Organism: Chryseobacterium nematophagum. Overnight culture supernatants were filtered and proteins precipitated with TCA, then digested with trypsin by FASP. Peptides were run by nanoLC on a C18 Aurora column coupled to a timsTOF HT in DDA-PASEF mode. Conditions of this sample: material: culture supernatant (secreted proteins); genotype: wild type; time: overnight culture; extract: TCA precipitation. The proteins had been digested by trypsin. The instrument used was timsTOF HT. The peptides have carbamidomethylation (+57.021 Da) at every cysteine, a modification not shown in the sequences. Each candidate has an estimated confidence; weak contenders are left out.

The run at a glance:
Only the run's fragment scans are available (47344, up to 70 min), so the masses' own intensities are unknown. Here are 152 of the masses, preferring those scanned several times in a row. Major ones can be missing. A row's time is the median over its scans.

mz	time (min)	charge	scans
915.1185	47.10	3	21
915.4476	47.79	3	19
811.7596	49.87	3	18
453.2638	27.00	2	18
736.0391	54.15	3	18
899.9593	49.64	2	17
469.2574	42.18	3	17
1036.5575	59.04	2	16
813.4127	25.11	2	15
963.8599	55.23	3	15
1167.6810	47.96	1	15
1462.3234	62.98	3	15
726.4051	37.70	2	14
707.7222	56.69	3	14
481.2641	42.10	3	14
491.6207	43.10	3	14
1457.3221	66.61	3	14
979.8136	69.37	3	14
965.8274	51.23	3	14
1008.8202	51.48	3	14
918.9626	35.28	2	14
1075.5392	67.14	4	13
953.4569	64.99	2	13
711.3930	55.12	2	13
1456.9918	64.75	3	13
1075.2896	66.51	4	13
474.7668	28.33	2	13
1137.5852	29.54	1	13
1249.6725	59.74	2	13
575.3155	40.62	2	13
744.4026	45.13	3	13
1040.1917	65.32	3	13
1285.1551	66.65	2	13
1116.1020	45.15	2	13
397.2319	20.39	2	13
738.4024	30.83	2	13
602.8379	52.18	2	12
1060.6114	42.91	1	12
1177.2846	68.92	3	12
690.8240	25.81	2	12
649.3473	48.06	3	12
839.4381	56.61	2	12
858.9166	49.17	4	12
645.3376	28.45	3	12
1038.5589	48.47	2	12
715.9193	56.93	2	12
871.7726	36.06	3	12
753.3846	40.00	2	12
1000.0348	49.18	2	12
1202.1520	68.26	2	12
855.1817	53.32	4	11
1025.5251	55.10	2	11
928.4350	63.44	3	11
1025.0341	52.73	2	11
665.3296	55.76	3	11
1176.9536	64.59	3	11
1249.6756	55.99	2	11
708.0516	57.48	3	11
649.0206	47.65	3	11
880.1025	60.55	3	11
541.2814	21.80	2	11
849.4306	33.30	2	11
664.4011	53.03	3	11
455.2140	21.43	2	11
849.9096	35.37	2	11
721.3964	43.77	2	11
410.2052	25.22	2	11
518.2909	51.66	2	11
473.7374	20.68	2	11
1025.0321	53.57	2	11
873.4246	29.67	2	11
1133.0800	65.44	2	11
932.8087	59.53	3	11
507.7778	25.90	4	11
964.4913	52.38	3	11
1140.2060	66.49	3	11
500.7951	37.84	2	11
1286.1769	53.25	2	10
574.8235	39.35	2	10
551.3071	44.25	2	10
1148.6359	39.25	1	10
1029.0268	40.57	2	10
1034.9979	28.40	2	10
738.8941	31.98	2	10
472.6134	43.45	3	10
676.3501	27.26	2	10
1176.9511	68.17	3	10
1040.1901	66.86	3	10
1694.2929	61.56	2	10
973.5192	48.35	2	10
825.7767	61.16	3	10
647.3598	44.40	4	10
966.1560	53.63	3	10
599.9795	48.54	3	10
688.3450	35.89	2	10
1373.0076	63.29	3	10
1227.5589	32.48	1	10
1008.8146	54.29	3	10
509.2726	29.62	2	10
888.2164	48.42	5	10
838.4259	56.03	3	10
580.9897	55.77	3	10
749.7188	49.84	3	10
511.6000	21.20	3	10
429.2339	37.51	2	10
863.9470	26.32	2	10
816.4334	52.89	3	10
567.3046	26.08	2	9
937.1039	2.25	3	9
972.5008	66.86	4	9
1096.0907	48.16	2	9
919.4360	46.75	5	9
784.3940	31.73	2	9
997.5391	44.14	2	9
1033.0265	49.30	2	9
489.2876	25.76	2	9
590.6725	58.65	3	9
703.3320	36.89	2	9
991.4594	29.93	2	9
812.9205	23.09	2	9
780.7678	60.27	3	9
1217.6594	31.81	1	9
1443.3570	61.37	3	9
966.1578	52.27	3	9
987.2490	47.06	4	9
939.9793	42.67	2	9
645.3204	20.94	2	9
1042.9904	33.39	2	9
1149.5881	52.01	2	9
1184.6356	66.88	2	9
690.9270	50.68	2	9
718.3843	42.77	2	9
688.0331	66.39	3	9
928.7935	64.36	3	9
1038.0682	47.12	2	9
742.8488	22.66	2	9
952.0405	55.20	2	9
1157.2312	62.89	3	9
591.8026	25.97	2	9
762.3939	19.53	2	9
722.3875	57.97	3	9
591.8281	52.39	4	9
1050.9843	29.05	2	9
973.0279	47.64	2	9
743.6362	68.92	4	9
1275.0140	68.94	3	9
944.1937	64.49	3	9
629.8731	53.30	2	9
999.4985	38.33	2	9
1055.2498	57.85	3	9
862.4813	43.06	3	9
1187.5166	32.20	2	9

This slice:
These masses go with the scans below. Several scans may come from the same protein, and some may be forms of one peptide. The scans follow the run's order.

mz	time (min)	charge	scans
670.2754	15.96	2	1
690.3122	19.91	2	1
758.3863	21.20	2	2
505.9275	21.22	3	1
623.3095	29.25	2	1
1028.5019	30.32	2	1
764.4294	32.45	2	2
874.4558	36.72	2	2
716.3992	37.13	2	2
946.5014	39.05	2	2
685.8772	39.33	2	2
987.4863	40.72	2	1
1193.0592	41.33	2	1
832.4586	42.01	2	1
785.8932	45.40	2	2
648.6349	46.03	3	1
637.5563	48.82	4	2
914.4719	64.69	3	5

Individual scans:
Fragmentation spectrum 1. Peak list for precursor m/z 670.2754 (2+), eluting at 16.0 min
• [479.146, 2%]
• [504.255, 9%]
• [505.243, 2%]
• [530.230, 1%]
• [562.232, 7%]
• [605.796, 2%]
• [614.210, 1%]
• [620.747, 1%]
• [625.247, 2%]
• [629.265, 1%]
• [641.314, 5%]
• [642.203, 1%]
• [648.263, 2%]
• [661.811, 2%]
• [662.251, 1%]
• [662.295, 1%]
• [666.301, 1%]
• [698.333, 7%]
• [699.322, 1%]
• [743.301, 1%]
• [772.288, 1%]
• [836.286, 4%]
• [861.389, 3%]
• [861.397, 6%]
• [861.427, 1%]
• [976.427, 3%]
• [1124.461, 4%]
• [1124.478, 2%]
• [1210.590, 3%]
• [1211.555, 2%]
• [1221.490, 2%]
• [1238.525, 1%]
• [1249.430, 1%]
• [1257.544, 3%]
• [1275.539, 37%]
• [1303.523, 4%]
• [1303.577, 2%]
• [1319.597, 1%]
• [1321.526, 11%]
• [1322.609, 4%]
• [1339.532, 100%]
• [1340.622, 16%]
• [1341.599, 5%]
Candidate peptides: {"TDM[Oxidation]DYGHGGASGR": 0.99}
Source protein: Proline-specific endopeptidase (D1632_13865, A0A3M7LB47)
Annotation: b4 479.146 | y6 504.255 | y11-CH4SO 2+ 530.230 | y11 2+ 562.232 | a5 614.210 | y7 641.314 | b5 642.203 | y8 698.333 | b7-CH4SO 772.288 | b7 836.286 | y9 861.397 | y10 976.427 | prec 1339.532

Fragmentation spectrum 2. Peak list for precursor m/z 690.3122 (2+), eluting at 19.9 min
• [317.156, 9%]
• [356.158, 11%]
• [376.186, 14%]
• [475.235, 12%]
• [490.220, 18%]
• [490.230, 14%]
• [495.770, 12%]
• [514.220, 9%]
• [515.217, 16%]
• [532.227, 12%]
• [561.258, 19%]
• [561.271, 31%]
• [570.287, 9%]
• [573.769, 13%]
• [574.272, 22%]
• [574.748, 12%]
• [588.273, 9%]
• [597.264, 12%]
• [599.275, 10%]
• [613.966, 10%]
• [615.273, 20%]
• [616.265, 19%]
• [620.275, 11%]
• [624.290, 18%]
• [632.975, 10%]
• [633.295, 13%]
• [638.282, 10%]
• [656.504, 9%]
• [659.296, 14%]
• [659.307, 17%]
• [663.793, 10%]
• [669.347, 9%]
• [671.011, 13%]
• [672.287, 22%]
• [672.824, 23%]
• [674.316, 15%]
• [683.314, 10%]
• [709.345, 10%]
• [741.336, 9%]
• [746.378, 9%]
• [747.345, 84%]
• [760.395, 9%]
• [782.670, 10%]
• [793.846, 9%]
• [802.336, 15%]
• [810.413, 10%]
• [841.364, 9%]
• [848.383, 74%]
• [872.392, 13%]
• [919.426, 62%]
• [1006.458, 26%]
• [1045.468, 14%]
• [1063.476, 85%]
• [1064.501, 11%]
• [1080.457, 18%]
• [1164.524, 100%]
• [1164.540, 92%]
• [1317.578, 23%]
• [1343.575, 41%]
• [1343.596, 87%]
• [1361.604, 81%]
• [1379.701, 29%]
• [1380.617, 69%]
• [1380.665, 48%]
Candidate peptides: {"NTTGSATWANDNK": 0.99}
Source protein: Proline-specific endopeptidase (D1632_13865, A0A3M7LB47)
Annotation: b4-H2O 356.158 | y3 376.186 | y4 490.230 | b6-H2O 514.220 | b6-NH3 515.217 | b6 532.227 | y5 561.258 | y11-H2O 2+ 573.769 | b7-H2O 615.273 | b7-NH3 616.265 | y12-H2O 2+ 624.290 | b7 633.295 | y6 747.345 | b8-NH3 802.336 | y7 848.383 | b9-H2O 872.392 | y8 919.426 | y9 1006.458 | y10-H2O 1045.468 | y10 1063.476 | y11 1164.524

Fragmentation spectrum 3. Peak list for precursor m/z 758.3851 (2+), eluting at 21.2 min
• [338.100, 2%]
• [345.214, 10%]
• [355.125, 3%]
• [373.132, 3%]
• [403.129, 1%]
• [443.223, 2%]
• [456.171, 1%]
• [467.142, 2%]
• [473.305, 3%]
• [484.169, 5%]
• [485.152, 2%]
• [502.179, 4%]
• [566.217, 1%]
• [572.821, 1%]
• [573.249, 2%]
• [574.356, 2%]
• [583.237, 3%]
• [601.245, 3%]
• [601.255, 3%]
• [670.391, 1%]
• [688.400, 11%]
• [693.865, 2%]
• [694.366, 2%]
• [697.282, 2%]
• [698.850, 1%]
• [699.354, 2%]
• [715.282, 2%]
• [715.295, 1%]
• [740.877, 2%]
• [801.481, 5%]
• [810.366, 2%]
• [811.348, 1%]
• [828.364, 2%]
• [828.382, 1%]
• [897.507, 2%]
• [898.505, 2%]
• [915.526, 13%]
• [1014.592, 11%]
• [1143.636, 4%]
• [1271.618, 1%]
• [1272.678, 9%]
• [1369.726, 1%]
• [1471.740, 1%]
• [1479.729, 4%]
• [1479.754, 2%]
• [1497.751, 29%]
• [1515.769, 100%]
Candidate peptides: {"ENEEVNINTKPTK": 0.99}
Source protein: SPOR domain-containing protein (D1632_02780, A0A3M7LFN8)
Annotation: y3 345.214 | b3-H2O 355.125 | b3 373.132 | internal-NINT 443.223 | y4 473.305 | b4-H2O 484.169 | b4-NH3 485.152 | b4 502.179 | a5 573.249 | y5 574.356 | b5-H2O 583.237 | b5 601.245 | y6-H2O 670.391 | y6 688.400 | y12 2+ 693.865 | y12 2+ isotope 694.366 | b6-H2O 697.282 | b6 715.295 | y7 801.481 | b7-H2O 810.366 | b7-NH3 811.348 | b7 828.382 | y8-H2O 897.507 | y8-NH3 898.505 | y8 915.526 | y9 1014.592 | y10 1143.636 | y11 1272.678 | prec 1515.769

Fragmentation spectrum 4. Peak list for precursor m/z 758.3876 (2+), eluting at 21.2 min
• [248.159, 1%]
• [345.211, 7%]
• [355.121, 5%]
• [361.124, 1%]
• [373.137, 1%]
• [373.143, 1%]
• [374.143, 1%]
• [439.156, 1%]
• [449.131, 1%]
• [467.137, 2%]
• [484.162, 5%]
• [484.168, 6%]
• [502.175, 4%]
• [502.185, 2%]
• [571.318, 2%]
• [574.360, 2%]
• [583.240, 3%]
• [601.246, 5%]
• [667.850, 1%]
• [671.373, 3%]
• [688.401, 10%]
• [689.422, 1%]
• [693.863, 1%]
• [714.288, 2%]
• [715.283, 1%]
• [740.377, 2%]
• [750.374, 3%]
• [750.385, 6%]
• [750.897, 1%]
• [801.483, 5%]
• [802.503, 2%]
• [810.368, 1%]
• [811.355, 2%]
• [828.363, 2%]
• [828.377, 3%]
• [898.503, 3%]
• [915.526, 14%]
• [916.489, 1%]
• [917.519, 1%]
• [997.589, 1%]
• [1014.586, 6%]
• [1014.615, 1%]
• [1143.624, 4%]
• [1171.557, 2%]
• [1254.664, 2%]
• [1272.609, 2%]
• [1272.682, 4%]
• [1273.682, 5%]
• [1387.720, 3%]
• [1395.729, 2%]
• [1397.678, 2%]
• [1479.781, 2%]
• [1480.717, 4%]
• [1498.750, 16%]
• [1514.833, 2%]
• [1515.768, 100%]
Same precursor as scan 3 and at about the same time. The peaks in common include that scan's y5, y6, y7, y8, y9, y10, y11 and y12 2+.
Candidate peptides: {"ENEEVNINTKPTK": 0.99}
Source protein: SPOR domain-containing protein (D1632_02780, A0A3M7LFN8)
Annotation: y2 248.159 | y3 345.211 | b3-H2O 355.121 | b3 373.137 | b4-H2O 484.168 | b4 502.175 | y5 574.360 | b5-H2O 583.240 | b5 601.246 | y6-NH3 671.373 | y6 688.401 | y12 2+ 693.863 | b6 715.283 | y7 801.483 | b7-H2O 810.368 | b7-NH3 811.355 | b7 828.377 | y8-NH3 898.503 | y8 915.526 | y9 1014.586 | y10 1143.624 | b10 1171.557 | y11-H2O 1254.664 | y11 1272.682 | y11 isotope 1273.682 | prec 1515.768

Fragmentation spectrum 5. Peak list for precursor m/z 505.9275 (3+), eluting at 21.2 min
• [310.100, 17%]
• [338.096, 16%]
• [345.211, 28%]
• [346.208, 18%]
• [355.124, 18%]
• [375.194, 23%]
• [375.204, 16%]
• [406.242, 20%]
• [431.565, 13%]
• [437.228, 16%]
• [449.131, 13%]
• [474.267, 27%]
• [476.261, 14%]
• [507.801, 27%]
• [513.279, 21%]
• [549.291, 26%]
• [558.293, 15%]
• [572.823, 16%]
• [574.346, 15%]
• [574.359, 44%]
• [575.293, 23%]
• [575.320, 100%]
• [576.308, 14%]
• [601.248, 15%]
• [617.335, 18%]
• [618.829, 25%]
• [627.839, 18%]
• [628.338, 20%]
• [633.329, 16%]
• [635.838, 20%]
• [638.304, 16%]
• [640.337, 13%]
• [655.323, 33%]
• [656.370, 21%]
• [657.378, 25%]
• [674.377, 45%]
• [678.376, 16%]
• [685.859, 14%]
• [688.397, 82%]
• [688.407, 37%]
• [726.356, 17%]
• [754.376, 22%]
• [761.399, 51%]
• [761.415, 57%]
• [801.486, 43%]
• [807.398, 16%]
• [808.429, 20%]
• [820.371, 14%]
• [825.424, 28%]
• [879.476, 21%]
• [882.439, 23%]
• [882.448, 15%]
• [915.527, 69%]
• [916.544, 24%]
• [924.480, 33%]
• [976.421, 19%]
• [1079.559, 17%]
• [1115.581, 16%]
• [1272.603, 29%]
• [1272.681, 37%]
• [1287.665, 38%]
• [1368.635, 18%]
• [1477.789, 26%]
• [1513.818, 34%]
The same neutral mass as scan 4, in a different charge state and at about the same time. Recurring here: that scan's b5, y3, y5, y6, y7, y8 and y11.
Candidate peptides: {"ENEEVNINTKPTK": 0.99}
Source protein: SPOR domain-containing protein (D1632_02780, A0A3M7LFN8)
Annotation: y3 345.211 | b3-H2O 355.124 | y9 2+ 507.801 | y5 574.359 | b5 601.248 | y11-H2O 2+ 627.839 | y11-NH3 2+ 628.338 | y6 688.397 | y7 801.486 | y8 915.527 | y11 1272.681

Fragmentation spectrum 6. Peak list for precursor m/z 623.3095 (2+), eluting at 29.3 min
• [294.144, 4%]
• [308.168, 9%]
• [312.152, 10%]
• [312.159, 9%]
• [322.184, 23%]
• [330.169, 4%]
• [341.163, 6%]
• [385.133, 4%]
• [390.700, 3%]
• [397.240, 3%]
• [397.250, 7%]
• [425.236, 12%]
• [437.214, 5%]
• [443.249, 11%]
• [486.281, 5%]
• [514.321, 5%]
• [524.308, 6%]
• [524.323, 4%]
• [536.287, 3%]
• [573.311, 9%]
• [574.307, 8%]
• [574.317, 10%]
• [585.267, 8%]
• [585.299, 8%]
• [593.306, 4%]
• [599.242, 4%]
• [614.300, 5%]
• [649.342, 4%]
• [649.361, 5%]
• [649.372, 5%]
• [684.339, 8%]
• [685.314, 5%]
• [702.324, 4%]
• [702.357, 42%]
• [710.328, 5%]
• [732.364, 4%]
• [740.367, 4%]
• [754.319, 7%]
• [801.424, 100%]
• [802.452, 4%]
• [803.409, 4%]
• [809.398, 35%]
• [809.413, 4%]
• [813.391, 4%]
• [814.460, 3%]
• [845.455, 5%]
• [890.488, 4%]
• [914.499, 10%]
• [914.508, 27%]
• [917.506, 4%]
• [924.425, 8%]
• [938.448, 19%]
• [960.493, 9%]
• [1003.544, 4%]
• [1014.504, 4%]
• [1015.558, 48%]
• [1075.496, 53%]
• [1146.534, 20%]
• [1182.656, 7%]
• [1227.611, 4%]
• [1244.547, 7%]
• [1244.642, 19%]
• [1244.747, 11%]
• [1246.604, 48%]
Candidate peptides: {"VAHECIVDFR": 0.99}
Source protein: glycine dehydrogenase (aminomethyl-transferring) (gcvP, A0A3M7TGG4)
Annotation: b3 308.168 | y2 322.184 | b4 437.214 | y4 536.287 | prec-H2O 2+ 614.300 | y5 649.372 | b6 710.328 | b7 809.398 | b8 924.425 | y7 938.448 | y8 1075.496 | y9 1146.534
Looks chimeric with: EVTLVENNVAR, 2+, precursor 622.34. Ions: b4 443.249 | y5 573.311 | y6 702.357 | y7 801.424 | y8 914.508 | y9 1015.558

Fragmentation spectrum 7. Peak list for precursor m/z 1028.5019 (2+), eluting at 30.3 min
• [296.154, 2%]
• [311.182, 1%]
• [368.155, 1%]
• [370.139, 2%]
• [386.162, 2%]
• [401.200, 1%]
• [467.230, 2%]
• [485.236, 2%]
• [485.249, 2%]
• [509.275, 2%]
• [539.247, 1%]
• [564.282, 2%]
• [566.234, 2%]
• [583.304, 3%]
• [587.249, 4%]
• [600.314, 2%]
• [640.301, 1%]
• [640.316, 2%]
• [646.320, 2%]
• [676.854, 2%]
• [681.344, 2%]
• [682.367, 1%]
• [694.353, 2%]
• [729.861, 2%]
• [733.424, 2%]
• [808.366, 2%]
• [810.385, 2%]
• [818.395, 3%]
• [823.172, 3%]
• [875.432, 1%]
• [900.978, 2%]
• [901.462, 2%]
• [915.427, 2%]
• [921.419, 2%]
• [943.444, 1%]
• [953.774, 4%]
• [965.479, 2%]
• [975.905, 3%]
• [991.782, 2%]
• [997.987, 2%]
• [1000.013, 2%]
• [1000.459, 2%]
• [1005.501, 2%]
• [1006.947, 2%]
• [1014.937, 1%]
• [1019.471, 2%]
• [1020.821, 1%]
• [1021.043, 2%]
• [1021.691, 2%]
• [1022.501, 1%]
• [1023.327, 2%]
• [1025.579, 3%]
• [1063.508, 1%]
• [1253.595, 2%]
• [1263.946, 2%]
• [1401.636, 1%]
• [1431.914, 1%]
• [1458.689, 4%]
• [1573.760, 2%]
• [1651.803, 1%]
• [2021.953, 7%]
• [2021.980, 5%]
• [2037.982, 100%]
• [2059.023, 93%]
Candidate peptides: {"QQEVLGGYNKEEYITER": 0.90}
Source protein: Proline-specific endopeptidase (D1632_13865, A0A3M7LB47)
Annotation: b3-H2O 368.155 | b3 386.162 | b4-H2O 467.230 | b4 485.236 | y5 681.344 | b7-H2O 694.353 | y12 2+ 729.861 | y6 810.385 | b8 875.432 | y7-H2O 921.419 | y12 1458.689 | b14 1651.803

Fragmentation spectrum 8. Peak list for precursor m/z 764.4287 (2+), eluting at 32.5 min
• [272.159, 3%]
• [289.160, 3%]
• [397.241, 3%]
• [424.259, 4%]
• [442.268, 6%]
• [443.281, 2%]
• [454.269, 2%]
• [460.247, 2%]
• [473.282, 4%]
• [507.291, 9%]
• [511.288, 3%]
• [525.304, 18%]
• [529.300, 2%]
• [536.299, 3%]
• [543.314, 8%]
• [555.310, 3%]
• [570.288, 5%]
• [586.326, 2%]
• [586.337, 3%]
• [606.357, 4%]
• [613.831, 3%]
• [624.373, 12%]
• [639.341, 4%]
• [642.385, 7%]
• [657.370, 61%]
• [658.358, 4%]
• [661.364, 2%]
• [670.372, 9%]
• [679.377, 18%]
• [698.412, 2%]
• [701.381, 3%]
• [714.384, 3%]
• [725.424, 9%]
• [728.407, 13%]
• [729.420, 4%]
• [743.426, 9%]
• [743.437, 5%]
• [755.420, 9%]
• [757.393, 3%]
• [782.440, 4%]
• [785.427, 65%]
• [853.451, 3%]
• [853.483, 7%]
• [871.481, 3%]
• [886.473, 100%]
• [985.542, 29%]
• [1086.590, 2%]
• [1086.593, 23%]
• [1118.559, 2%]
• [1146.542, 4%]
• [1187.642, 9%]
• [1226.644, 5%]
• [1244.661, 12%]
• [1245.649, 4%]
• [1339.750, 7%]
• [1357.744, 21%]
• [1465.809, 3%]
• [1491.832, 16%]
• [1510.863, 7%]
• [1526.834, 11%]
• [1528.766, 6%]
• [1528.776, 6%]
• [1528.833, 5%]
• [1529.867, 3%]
Candidate peptides: {"AVIGTTVTGAPSAINR": 0.99}
Source protein: G-D-S-L family lipolytic protein (D1632_02815, A0A3M7LH98)
Annotation: internal-IGT 272.159 | y2 289.160 | b5-H2O 424.259 | b5 442.268 | y4 473.282 | b6-H2O 525.304 | b6 543.314 | y13-H2O 2+ 613.831 | b7-H2O 624.373 | b7 642.385 | y6 657.370 | y14-H2O 2+ 670.372 | y14 2+ 679.377 | b8-H2O 725.424 | y7 728.407 | b8 743.426 | prec-H2O 2+ 755.420 | b9-H2O 782.440 | y8 785.427 | b10-H2O 853.483 | b10 871.481 | y9 886.473 | y10 985.542 | y11 1086.590 | y12 1187.642 | y13-H2O 1226.644 | y13 1244.661 | y14 1357.744

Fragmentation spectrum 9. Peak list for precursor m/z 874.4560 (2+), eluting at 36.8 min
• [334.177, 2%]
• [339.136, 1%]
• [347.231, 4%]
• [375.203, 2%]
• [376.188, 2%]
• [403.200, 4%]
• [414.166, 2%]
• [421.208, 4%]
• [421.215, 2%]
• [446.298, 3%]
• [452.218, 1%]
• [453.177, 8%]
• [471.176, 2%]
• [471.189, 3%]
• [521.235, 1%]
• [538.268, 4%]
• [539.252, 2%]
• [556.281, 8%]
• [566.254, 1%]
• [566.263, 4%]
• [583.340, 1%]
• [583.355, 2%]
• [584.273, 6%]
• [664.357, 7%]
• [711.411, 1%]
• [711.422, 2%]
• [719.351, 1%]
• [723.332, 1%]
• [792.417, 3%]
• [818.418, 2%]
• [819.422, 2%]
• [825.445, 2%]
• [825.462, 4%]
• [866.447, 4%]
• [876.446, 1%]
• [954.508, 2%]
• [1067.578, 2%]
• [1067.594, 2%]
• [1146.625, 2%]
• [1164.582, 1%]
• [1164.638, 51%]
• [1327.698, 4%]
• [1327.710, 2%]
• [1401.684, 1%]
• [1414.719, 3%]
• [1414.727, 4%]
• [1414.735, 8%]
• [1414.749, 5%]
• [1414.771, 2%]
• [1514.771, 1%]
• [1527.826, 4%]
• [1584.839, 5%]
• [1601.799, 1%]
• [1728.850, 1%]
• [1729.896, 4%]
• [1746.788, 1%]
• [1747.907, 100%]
Candidate peptides: {"YGISYPLENQHVLSK": 0.99}
Source protein: G-D-S-L family lipolytic protein (D1632_02815, A0A3M7LH98)
Annotation: b3 334.177 | y3 347.231 | b4-H2O 403.200 | b4 421.208 | y4 446.298 | a5 556.281 | b5-H2O 566.263 | y5 583.355 | b5 584.273 | y11 2+ 664.357 | y6 711.411 | internal-PLENQH 719.351 | y7 825.462 | y8 954.508 | y9 1067.578 | y10-H2O 1146.625 | y10 1164.638 | y11 1327.698 | b12 1401.684 | y12 1414.735 | b13 1514.771 | y13 1527.826 | y14 1584.839 | b14 1601.799 | prec 1747.907

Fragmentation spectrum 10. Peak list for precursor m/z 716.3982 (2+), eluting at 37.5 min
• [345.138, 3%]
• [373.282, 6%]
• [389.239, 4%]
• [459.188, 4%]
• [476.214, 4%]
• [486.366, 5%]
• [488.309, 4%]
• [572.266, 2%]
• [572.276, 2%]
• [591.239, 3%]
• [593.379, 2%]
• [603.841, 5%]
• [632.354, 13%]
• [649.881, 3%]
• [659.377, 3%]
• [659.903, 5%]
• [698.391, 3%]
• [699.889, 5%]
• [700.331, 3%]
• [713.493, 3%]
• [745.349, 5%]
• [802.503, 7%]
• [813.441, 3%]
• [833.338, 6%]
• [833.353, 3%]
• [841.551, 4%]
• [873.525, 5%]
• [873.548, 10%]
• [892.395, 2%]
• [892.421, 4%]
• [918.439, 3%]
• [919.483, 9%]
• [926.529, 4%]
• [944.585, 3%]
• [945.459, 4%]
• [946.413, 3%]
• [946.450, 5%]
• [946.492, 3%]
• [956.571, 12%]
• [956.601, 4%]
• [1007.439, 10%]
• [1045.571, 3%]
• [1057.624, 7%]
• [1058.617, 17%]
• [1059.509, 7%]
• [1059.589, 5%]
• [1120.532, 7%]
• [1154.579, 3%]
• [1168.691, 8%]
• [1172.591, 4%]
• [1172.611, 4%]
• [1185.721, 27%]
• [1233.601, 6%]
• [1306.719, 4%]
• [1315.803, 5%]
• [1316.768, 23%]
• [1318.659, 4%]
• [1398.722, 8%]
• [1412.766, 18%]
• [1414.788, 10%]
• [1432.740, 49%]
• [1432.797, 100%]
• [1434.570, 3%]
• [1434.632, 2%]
Candidate peptides: {"DMKTDQNIILLK": 0.99}
Source protein: Proline-specific endopeptidase (D1632_13865, A0A3M7LB47)
Annotation: internal-TDQ 345.138 | y3 373.282 | b4-NH3 459.188 | b4 476.214 | y4 486.366 | b5 591.239 | y11-H2O 2+ 649.881 | y6 713.493 | b7 833.353 | y7 841.551 | a8 918.439 | b8 946.413 | y8 956.571 | y9 1057.624 | b9 1059.509 | b10-H2O 1154.579 | y10-NH3 1168.691 | b10 1172.591 | y10 1185.721 | y11 1316.768

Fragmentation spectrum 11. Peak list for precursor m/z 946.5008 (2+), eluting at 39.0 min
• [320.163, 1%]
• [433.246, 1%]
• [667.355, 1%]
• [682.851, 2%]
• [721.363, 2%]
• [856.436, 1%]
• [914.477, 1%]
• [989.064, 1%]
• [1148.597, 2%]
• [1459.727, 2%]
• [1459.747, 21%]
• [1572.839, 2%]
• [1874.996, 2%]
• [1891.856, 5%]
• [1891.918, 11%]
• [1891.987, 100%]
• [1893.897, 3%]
Candidate peptides: {"TFAIPHGGGGPGVGPICVAK": 0.60}
Source protein: glycine dehydrogenase (aminomethyl-transferring) (gcvP, A0A3M7TGG4), if the peptide is right
Annotation: b3 320.163 | b4 433.246 | b6 667.355 | b13 1148.597 | y16 1459.747 | y17 1572.839 | prec 1891.987

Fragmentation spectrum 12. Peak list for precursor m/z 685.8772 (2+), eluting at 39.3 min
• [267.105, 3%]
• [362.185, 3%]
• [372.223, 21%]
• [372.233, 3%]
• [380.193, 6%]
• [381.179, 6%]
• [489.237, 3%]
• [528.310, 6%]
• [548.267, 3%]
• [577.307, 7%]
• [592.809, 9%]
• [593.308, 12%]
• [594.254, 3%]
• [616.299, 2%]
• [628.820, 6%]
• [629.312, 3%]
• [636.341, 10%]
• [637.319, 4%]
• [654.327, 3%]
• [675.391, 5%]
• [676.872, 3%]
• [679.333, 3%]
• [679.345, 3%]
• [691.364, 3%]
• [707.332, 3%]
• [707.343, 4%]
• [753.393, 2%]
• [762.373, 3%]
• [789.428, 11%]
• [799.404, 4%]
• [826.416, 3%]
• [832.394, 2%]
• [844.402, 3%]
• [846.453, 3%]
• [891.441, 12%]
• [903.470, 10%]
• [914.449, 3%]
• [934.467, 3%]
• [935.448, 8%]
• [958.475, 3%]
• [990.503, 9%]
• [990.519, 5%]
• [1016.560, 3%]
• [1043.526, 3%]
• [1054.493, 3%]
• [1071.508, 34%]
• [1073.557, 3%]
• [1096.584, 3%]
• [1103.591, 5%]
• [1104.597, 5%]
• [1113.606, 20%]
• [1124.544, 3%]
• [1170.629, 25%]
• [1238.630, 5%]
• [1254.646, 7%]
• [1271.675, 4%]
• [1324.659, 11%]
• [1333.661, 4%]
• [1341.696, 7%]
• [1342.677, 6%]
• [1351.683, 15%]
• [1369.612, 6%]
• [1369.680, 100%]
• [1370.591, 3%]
Candidate peptides: {"VTGPLNNFGVPGAK": 0.99}
Source protein: G-D-S-L family lipolytic protein (D1632_02815, A0A3M7LH98)
Annotation: y4 372.223 | y6 528.310 | y12-NH3 2+ 577.307 | y13 2+ 636.341 | y7 675.391 | prec-H2O 2+ 676.872 | b7-NH3 679.345 | y8 789.428 | b8-NH3 826.416 | y9 903.470 | y10 1016.560 | b11 1096.584 | y11 1113.606 | y12 1170.629 | y13-NH3 1254.646 | y13 1271.675
Looks chimeric with: EHLVEATNTEVK, 2+, precursor 685.35. Ions: b3 380.193 | y6 691.364 | y8 891.441 | y10 1103.591

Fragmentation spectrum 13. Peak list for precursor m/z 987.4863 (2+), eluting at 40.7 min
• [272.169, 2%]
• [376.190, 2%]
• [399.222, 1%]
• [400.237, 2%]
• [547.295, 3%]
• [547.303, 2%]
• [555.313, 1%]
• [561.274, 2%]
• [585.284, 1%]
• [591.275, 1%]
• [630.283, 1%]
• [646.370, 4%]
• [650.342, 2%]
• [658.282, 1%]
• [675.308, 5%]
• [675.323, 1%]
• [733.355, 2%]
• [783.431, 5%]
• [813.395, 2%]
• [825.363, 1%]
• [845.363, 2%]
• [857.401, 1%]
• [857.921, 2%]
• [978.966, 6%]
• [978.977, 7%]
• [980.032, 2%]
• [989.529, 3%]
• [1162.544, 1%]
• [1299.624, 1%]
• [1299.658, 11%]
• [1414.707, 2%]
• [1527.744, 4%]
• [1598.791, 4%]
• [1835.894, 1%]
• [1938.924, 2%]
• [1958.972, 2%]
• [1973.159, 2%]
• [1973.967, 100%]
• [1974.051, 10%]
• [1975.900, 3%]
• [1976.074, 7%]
Candidate peptides: {"FLDANNPNGTFHVFQPR": 0.99}
Source protein: Proline-specific endopeptidase (D1632_13865, A0A3M7LB47)
Annotation: y2 272.169 | b3 376.190 | y3 400.237 | y4 547.295 | b5 561.274 | y5 646.370 | y11 2+ 650.342 | b6-NH3 658.282 | b6 675.308 | y6 783.431 | y15 2+ 857.401 | prec-NH3 2+ 978.966 | y11 1299.658 | y13 1527.744 | y14 1598.791 | prec 1973.967

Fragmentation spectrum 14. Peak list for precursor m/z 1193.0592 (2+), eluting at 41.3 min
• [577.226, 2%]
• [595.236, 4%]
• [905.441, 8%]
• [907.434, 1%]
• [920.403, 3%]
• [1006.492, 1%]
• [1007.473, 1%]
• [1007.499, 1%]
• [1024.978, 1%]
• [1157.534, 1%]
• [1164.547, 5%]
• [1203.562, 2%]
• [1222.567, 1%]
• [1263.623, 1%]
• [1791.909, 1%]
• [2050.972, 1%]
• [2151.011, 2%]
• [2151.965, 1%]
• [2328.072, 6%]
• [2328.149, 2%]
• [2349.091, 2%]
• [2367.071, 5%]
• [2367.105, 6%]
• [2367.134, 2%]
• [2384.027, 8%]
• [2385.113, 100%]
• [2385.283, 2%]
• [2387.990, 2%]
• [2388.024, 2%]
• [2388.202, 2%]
Candidate peptides: {"SFTDGSPDITTVSATPTTDVMNK": 0.90}
Source protein: G-D-S-L family lipolytic protein (D1632_02815, A0A3M7LH98)
Annotation: b6-H2O 577.226 | b6 595.236 | y8 905.441 | b9 920.403 | y9 1006.492 | y9 isotope 1007.499 | y11 1164.547 | b12-H2O 1203.562 | y12 1263.623 | y21 2151.011 | prec 2385.113

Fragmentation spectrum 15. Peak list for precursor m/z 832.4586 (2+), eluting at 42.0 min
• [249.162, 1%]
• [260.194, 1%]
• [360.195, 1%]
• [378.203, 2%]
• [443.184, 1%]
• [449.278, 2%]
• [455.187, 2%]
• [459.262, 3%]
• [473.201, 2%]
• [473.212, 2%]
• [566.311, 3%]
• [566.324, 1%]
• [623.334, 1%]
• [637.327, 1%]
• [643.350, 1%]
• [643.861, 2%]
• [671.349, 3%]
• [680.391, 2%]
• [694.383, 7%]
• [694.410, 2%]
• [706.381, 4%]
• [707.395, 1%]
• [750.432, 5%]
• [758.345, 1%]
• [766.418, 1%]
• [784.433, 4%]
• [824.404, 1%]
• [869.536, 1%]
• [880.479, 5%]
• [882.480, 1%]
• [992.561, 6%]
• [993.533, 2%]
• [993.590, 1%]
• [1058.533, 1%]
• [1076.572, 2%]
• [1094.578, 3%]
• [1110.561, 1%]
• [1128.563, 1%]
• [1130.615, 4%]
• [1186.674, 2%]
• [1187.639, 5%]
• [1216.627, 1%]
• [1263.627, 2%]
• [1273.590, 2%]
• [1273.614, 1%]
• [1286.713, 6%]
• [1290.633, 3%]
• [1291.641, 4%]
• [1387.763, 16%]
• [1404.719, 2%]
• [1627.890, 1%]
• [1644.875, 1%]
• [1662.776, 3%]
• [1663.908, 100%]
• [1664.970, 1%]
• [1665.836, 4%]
Candidate peptides: unidentified

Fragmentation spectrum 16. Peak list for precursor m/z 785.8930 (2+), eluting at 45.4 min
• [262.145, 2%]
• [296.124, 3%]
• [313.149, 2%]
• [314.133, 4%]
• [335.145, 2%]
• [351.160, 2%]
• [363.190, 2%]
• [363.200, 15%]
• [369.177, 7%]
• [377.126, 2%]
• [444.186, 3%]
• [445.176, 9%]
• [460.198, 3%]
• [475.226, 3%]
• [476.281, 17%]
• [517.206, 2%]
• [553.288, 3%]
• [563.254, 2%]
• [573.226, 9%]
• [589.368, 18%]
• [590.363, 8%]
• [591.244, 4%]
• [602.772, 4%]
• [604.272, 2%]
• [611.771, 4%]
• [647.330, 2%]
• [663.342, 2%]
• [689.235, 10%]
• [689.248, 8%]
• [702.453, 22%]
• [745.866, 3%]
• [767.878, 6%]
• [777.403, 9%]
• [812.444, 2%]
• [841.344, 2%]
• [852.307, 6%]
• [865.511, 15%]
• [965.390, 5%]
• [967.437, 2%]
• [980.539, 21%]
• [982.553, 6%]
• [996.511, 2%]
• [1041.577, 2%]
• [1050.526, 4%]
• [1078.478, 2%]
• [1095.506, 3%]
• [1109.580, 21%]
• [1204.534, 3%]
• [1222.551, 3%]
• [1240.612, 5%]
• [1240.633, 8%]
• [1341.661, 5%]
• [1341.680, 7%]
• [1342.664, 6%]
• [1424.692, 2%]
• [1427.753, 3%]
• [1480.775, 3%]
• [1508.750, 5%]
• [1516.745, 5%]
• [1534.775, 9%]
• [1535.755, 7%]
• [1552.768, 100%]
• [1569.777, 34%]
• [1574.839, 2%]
Candidate peptides: {"QTTMEDYILLTSR": 0.99}
Source protein: G-D-S-L family lipolytic protein (D1632_02815, A0A3M7LH98)
Annotation: b3-H2O 313.149 | b3-NH3 314.133 | y3 363.200 | b4-H2O 444.186 | b4-NH3 445.176 | y4 476.281 | a5 563.254 | b5-H2O 573.226 | y5 589.368 | b5 591.244 | b6-NH3 689.248 | y6 702.453 | b7-NH3 852.307 | y7 865.511 | b8-NH3 965.390 | y8 980.539 | b9-NH3 1078.478 | b9 1095.506 | y9 1109.580 | y10 1240.633 | y11 1341.680 | y12-H2O 1424.692

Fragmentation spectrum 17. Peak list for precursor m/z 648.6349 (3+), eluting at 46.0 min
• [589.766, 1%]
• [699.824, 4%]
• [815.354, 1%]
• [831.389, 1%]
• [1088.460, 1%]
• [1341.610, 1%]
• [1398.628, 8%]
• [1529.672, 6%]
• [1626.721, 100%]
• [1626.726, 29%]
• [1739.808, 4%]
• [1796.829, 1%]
Candidate peptides: {"FGIPMGYGGPHAAFFSCK": 0.90}
Source protein: glycine dehydrogenase (aminomethyl-transferring) (gcvP, A0A3M7TGG4)
Annotation: y13 2+ 699.824 | y12 1341.610 | y13 1398.628 | y14 1529.672 | y15 1626.721 | y16 1739.808 | y17 1796.829

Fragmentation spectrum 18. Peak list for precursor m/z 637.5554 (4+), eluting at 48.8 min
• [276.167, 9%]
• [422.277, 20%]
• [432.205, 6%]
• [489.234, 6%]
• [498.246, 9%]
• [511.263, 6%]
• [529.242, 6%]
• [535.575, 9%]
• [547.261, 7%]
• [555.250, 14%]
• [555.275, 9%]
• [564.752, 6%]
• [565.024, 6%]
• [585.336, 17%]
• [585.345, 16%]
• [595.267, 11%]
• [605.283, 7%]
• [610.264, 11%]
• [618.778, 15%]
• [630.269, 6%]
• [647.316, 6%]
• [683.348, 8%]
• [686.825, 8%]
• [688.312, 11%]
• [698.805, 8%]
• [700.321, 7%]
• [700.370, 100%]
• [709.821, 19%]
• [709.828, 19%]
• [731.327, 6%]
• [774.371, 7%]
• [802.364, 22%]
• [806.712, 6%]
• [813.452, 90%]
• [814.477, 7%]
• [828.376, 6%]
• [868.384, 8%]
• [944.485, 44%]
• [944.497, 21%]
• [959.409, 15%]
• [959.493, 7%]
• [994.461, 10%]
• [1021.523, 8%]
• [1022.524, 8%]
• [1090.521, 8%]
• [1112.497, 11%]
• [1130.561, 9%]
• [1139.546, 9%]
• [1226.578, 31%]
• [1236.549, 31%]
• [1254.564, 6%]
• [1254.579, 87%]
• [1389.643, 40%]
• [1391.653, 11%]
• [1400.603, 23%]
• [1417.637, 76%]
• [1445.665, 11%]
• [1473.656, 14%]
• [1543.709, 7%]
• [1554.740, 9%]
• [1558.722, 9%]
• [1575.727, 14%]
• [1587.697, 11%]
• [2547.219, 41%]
Candidate peptides: {"DIHGDKVNDPYYWMIDYFKK": 0.90}
Source protein: Proline-specific endopeptidase (D1632_13865, A0A3M7LB47)
Annotation: y3 422.277 | y4 585.336 | internal-PYYW 610.264 | b11-H2O 2+ 618.778 | y9 2+ 647.316 | y5-NH3 683.348 | b12-H2O 2+ 700.321 | y5 700.370 | b13 2+ 802.364 | y6 813.452 | y7 944.485 | b9 994.461 | y8 1130.561 | a11 1226.578 | b11-H2O 1236.549 | b11 1254.579 | a12 1389.643 | b12-NH3 1400.603 | b12 1417.637 | prec 2547.219

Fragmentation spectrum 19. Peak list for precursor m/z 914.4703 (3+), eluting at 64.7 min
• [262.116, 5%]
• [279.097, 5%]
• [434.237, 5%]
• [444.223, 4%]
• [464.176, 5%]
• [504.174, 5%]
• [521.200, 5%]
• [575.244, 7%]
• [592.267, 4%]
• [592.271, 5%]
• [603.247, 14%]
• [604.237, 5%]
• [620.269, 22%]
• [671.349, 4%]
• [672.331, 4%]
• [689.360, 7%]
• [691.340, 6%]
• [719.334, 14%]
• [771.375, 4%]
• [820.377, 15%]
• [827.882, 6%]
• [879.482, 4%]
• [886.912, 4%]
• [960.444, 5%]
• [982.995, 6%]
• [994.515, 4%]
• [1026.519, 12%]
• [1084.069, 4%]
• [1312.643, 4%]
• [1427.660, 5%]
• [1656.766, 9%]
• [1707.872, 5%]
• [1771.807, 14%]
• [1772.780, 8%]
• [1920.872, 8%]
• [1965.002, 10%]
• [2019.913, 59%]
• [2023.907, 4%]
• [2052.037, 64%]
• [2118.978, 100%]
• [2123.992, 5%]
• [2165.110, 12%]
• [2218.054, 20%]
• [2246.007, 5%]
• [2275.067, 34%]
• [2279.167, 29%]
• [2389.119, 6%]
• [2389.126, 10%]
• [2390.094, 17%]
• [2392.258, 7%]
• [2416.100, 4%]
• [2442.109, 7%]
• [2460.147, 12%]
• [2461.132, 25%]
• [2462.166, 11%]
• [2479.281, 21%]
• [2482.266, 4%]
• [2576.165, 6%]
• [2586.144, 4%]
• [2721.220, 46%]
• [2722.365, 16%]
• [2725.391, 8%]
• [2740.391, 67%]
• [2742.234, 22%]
Candidate peptides: not identified
A peptide near this m/z would explain some peaks: YDANGVVTFDTQDTGFVHSSYGMVK, 3+, precursor 913.42. Ions: b2 279.097 | b4 464.176 | b5 521.200 | b6 620.269 | b7 719.334 | y7 771.375 | y12 1312.643 | y13 1427.660 | y15 1656.766 | y18 2019.913 | y19 2118.978 | y20 2218.054 | y21 2275.067 | y22 2389.119 | y23 2460.147

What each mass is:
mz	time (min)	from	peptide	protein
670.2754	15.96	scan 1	TDM[Oxidation]DYGHGGASGR	Proline-specific endopeptidase (A0A3M7LB47)
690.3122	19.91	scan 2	NTTGSATWANDNK	Proline-specific endopeptidase (A0A3M7LB47)
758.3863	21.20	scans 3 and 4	ENEEVNINTKPTK	SPOR domain-containing protein (A0A3M7LFN8)
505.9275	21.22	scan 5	ENEEVNINTKPTK	SPOR domain-containing protein (A0A3M7LFN8)
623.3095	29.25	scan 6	VAHECIVDFR	gcvP
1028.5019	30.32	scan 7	QQEVLGGYNKEEYITER	Proline-specific endopeptidase (A0A3M7LB47)
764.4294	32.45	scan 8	AVIGTTVTGAPSAINR	G-D-S-L family lipolytic protein (A0A3M7LH98)
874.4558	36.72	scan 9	YGISYPLENQHVLSK	G-D-S-L family lipolytic protein (A0A3M7LH98)
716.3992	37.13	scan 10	DMKTDQNIILLK	Proline-specific endopeptidase (A0A3M7LB47)
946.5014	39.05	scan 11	TFAIPHGGGGPGVGPICVAK (uncertain)	gcvP, if the peptide is right
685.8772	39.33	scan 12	VTGPLNNFGVPGAK	G-D-S-L family lipolytic protein (A0A3M7LH98)
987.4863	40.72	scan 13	FLDANNPNGTFHVFQPR	Proline-specific endopeptidase (A0A3M7LB47)
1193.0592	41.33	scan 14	SFTDGSPDITTVSATPTTDVMNK	G-D-S-L family lipolytic protein (A0A3M7LH98)
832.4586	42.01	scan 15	not assigned	-
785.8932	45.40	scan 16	QTTMEDYILLTSR	G-D-S-L family lipolytic protein (A0A3M7LH98)
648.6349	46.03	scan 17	FGIPMGYGGPHAAFFSCK	gcvP
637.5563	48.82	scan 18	DIHGDKVNDPYYWMIDYFKK	Proline-specific endopeptidase (A0A3M7LB47)
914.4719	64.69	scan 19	not assigned	-

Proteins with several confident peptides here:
- Scans 1, 2, 7, 10, 13 and 18: 6 peptides of Proline-specific endopeptidase (D1632_13865, A0A3M7LB47). These scans cover residues 37-56, 197-209, 276-292, 430-446 and 662-686 of its 708 residues.
- Scans 6 and 17: 2 peptides of glycine dehydrogenase (aminomethyl-transferring) (gcvP, A0A3M7TGG4). These scans cover residues 269-286 and 804-813 of its 952 residues. Scan 11 may belong here too.
- Scans 8, 9, 12, 14 and 16: 5 peptides of G-D-S-L family lipolytic protein (D1632_02815, A0A3M7LH98). These scans cover residues 112-148 and 361-404 of its 510 residues.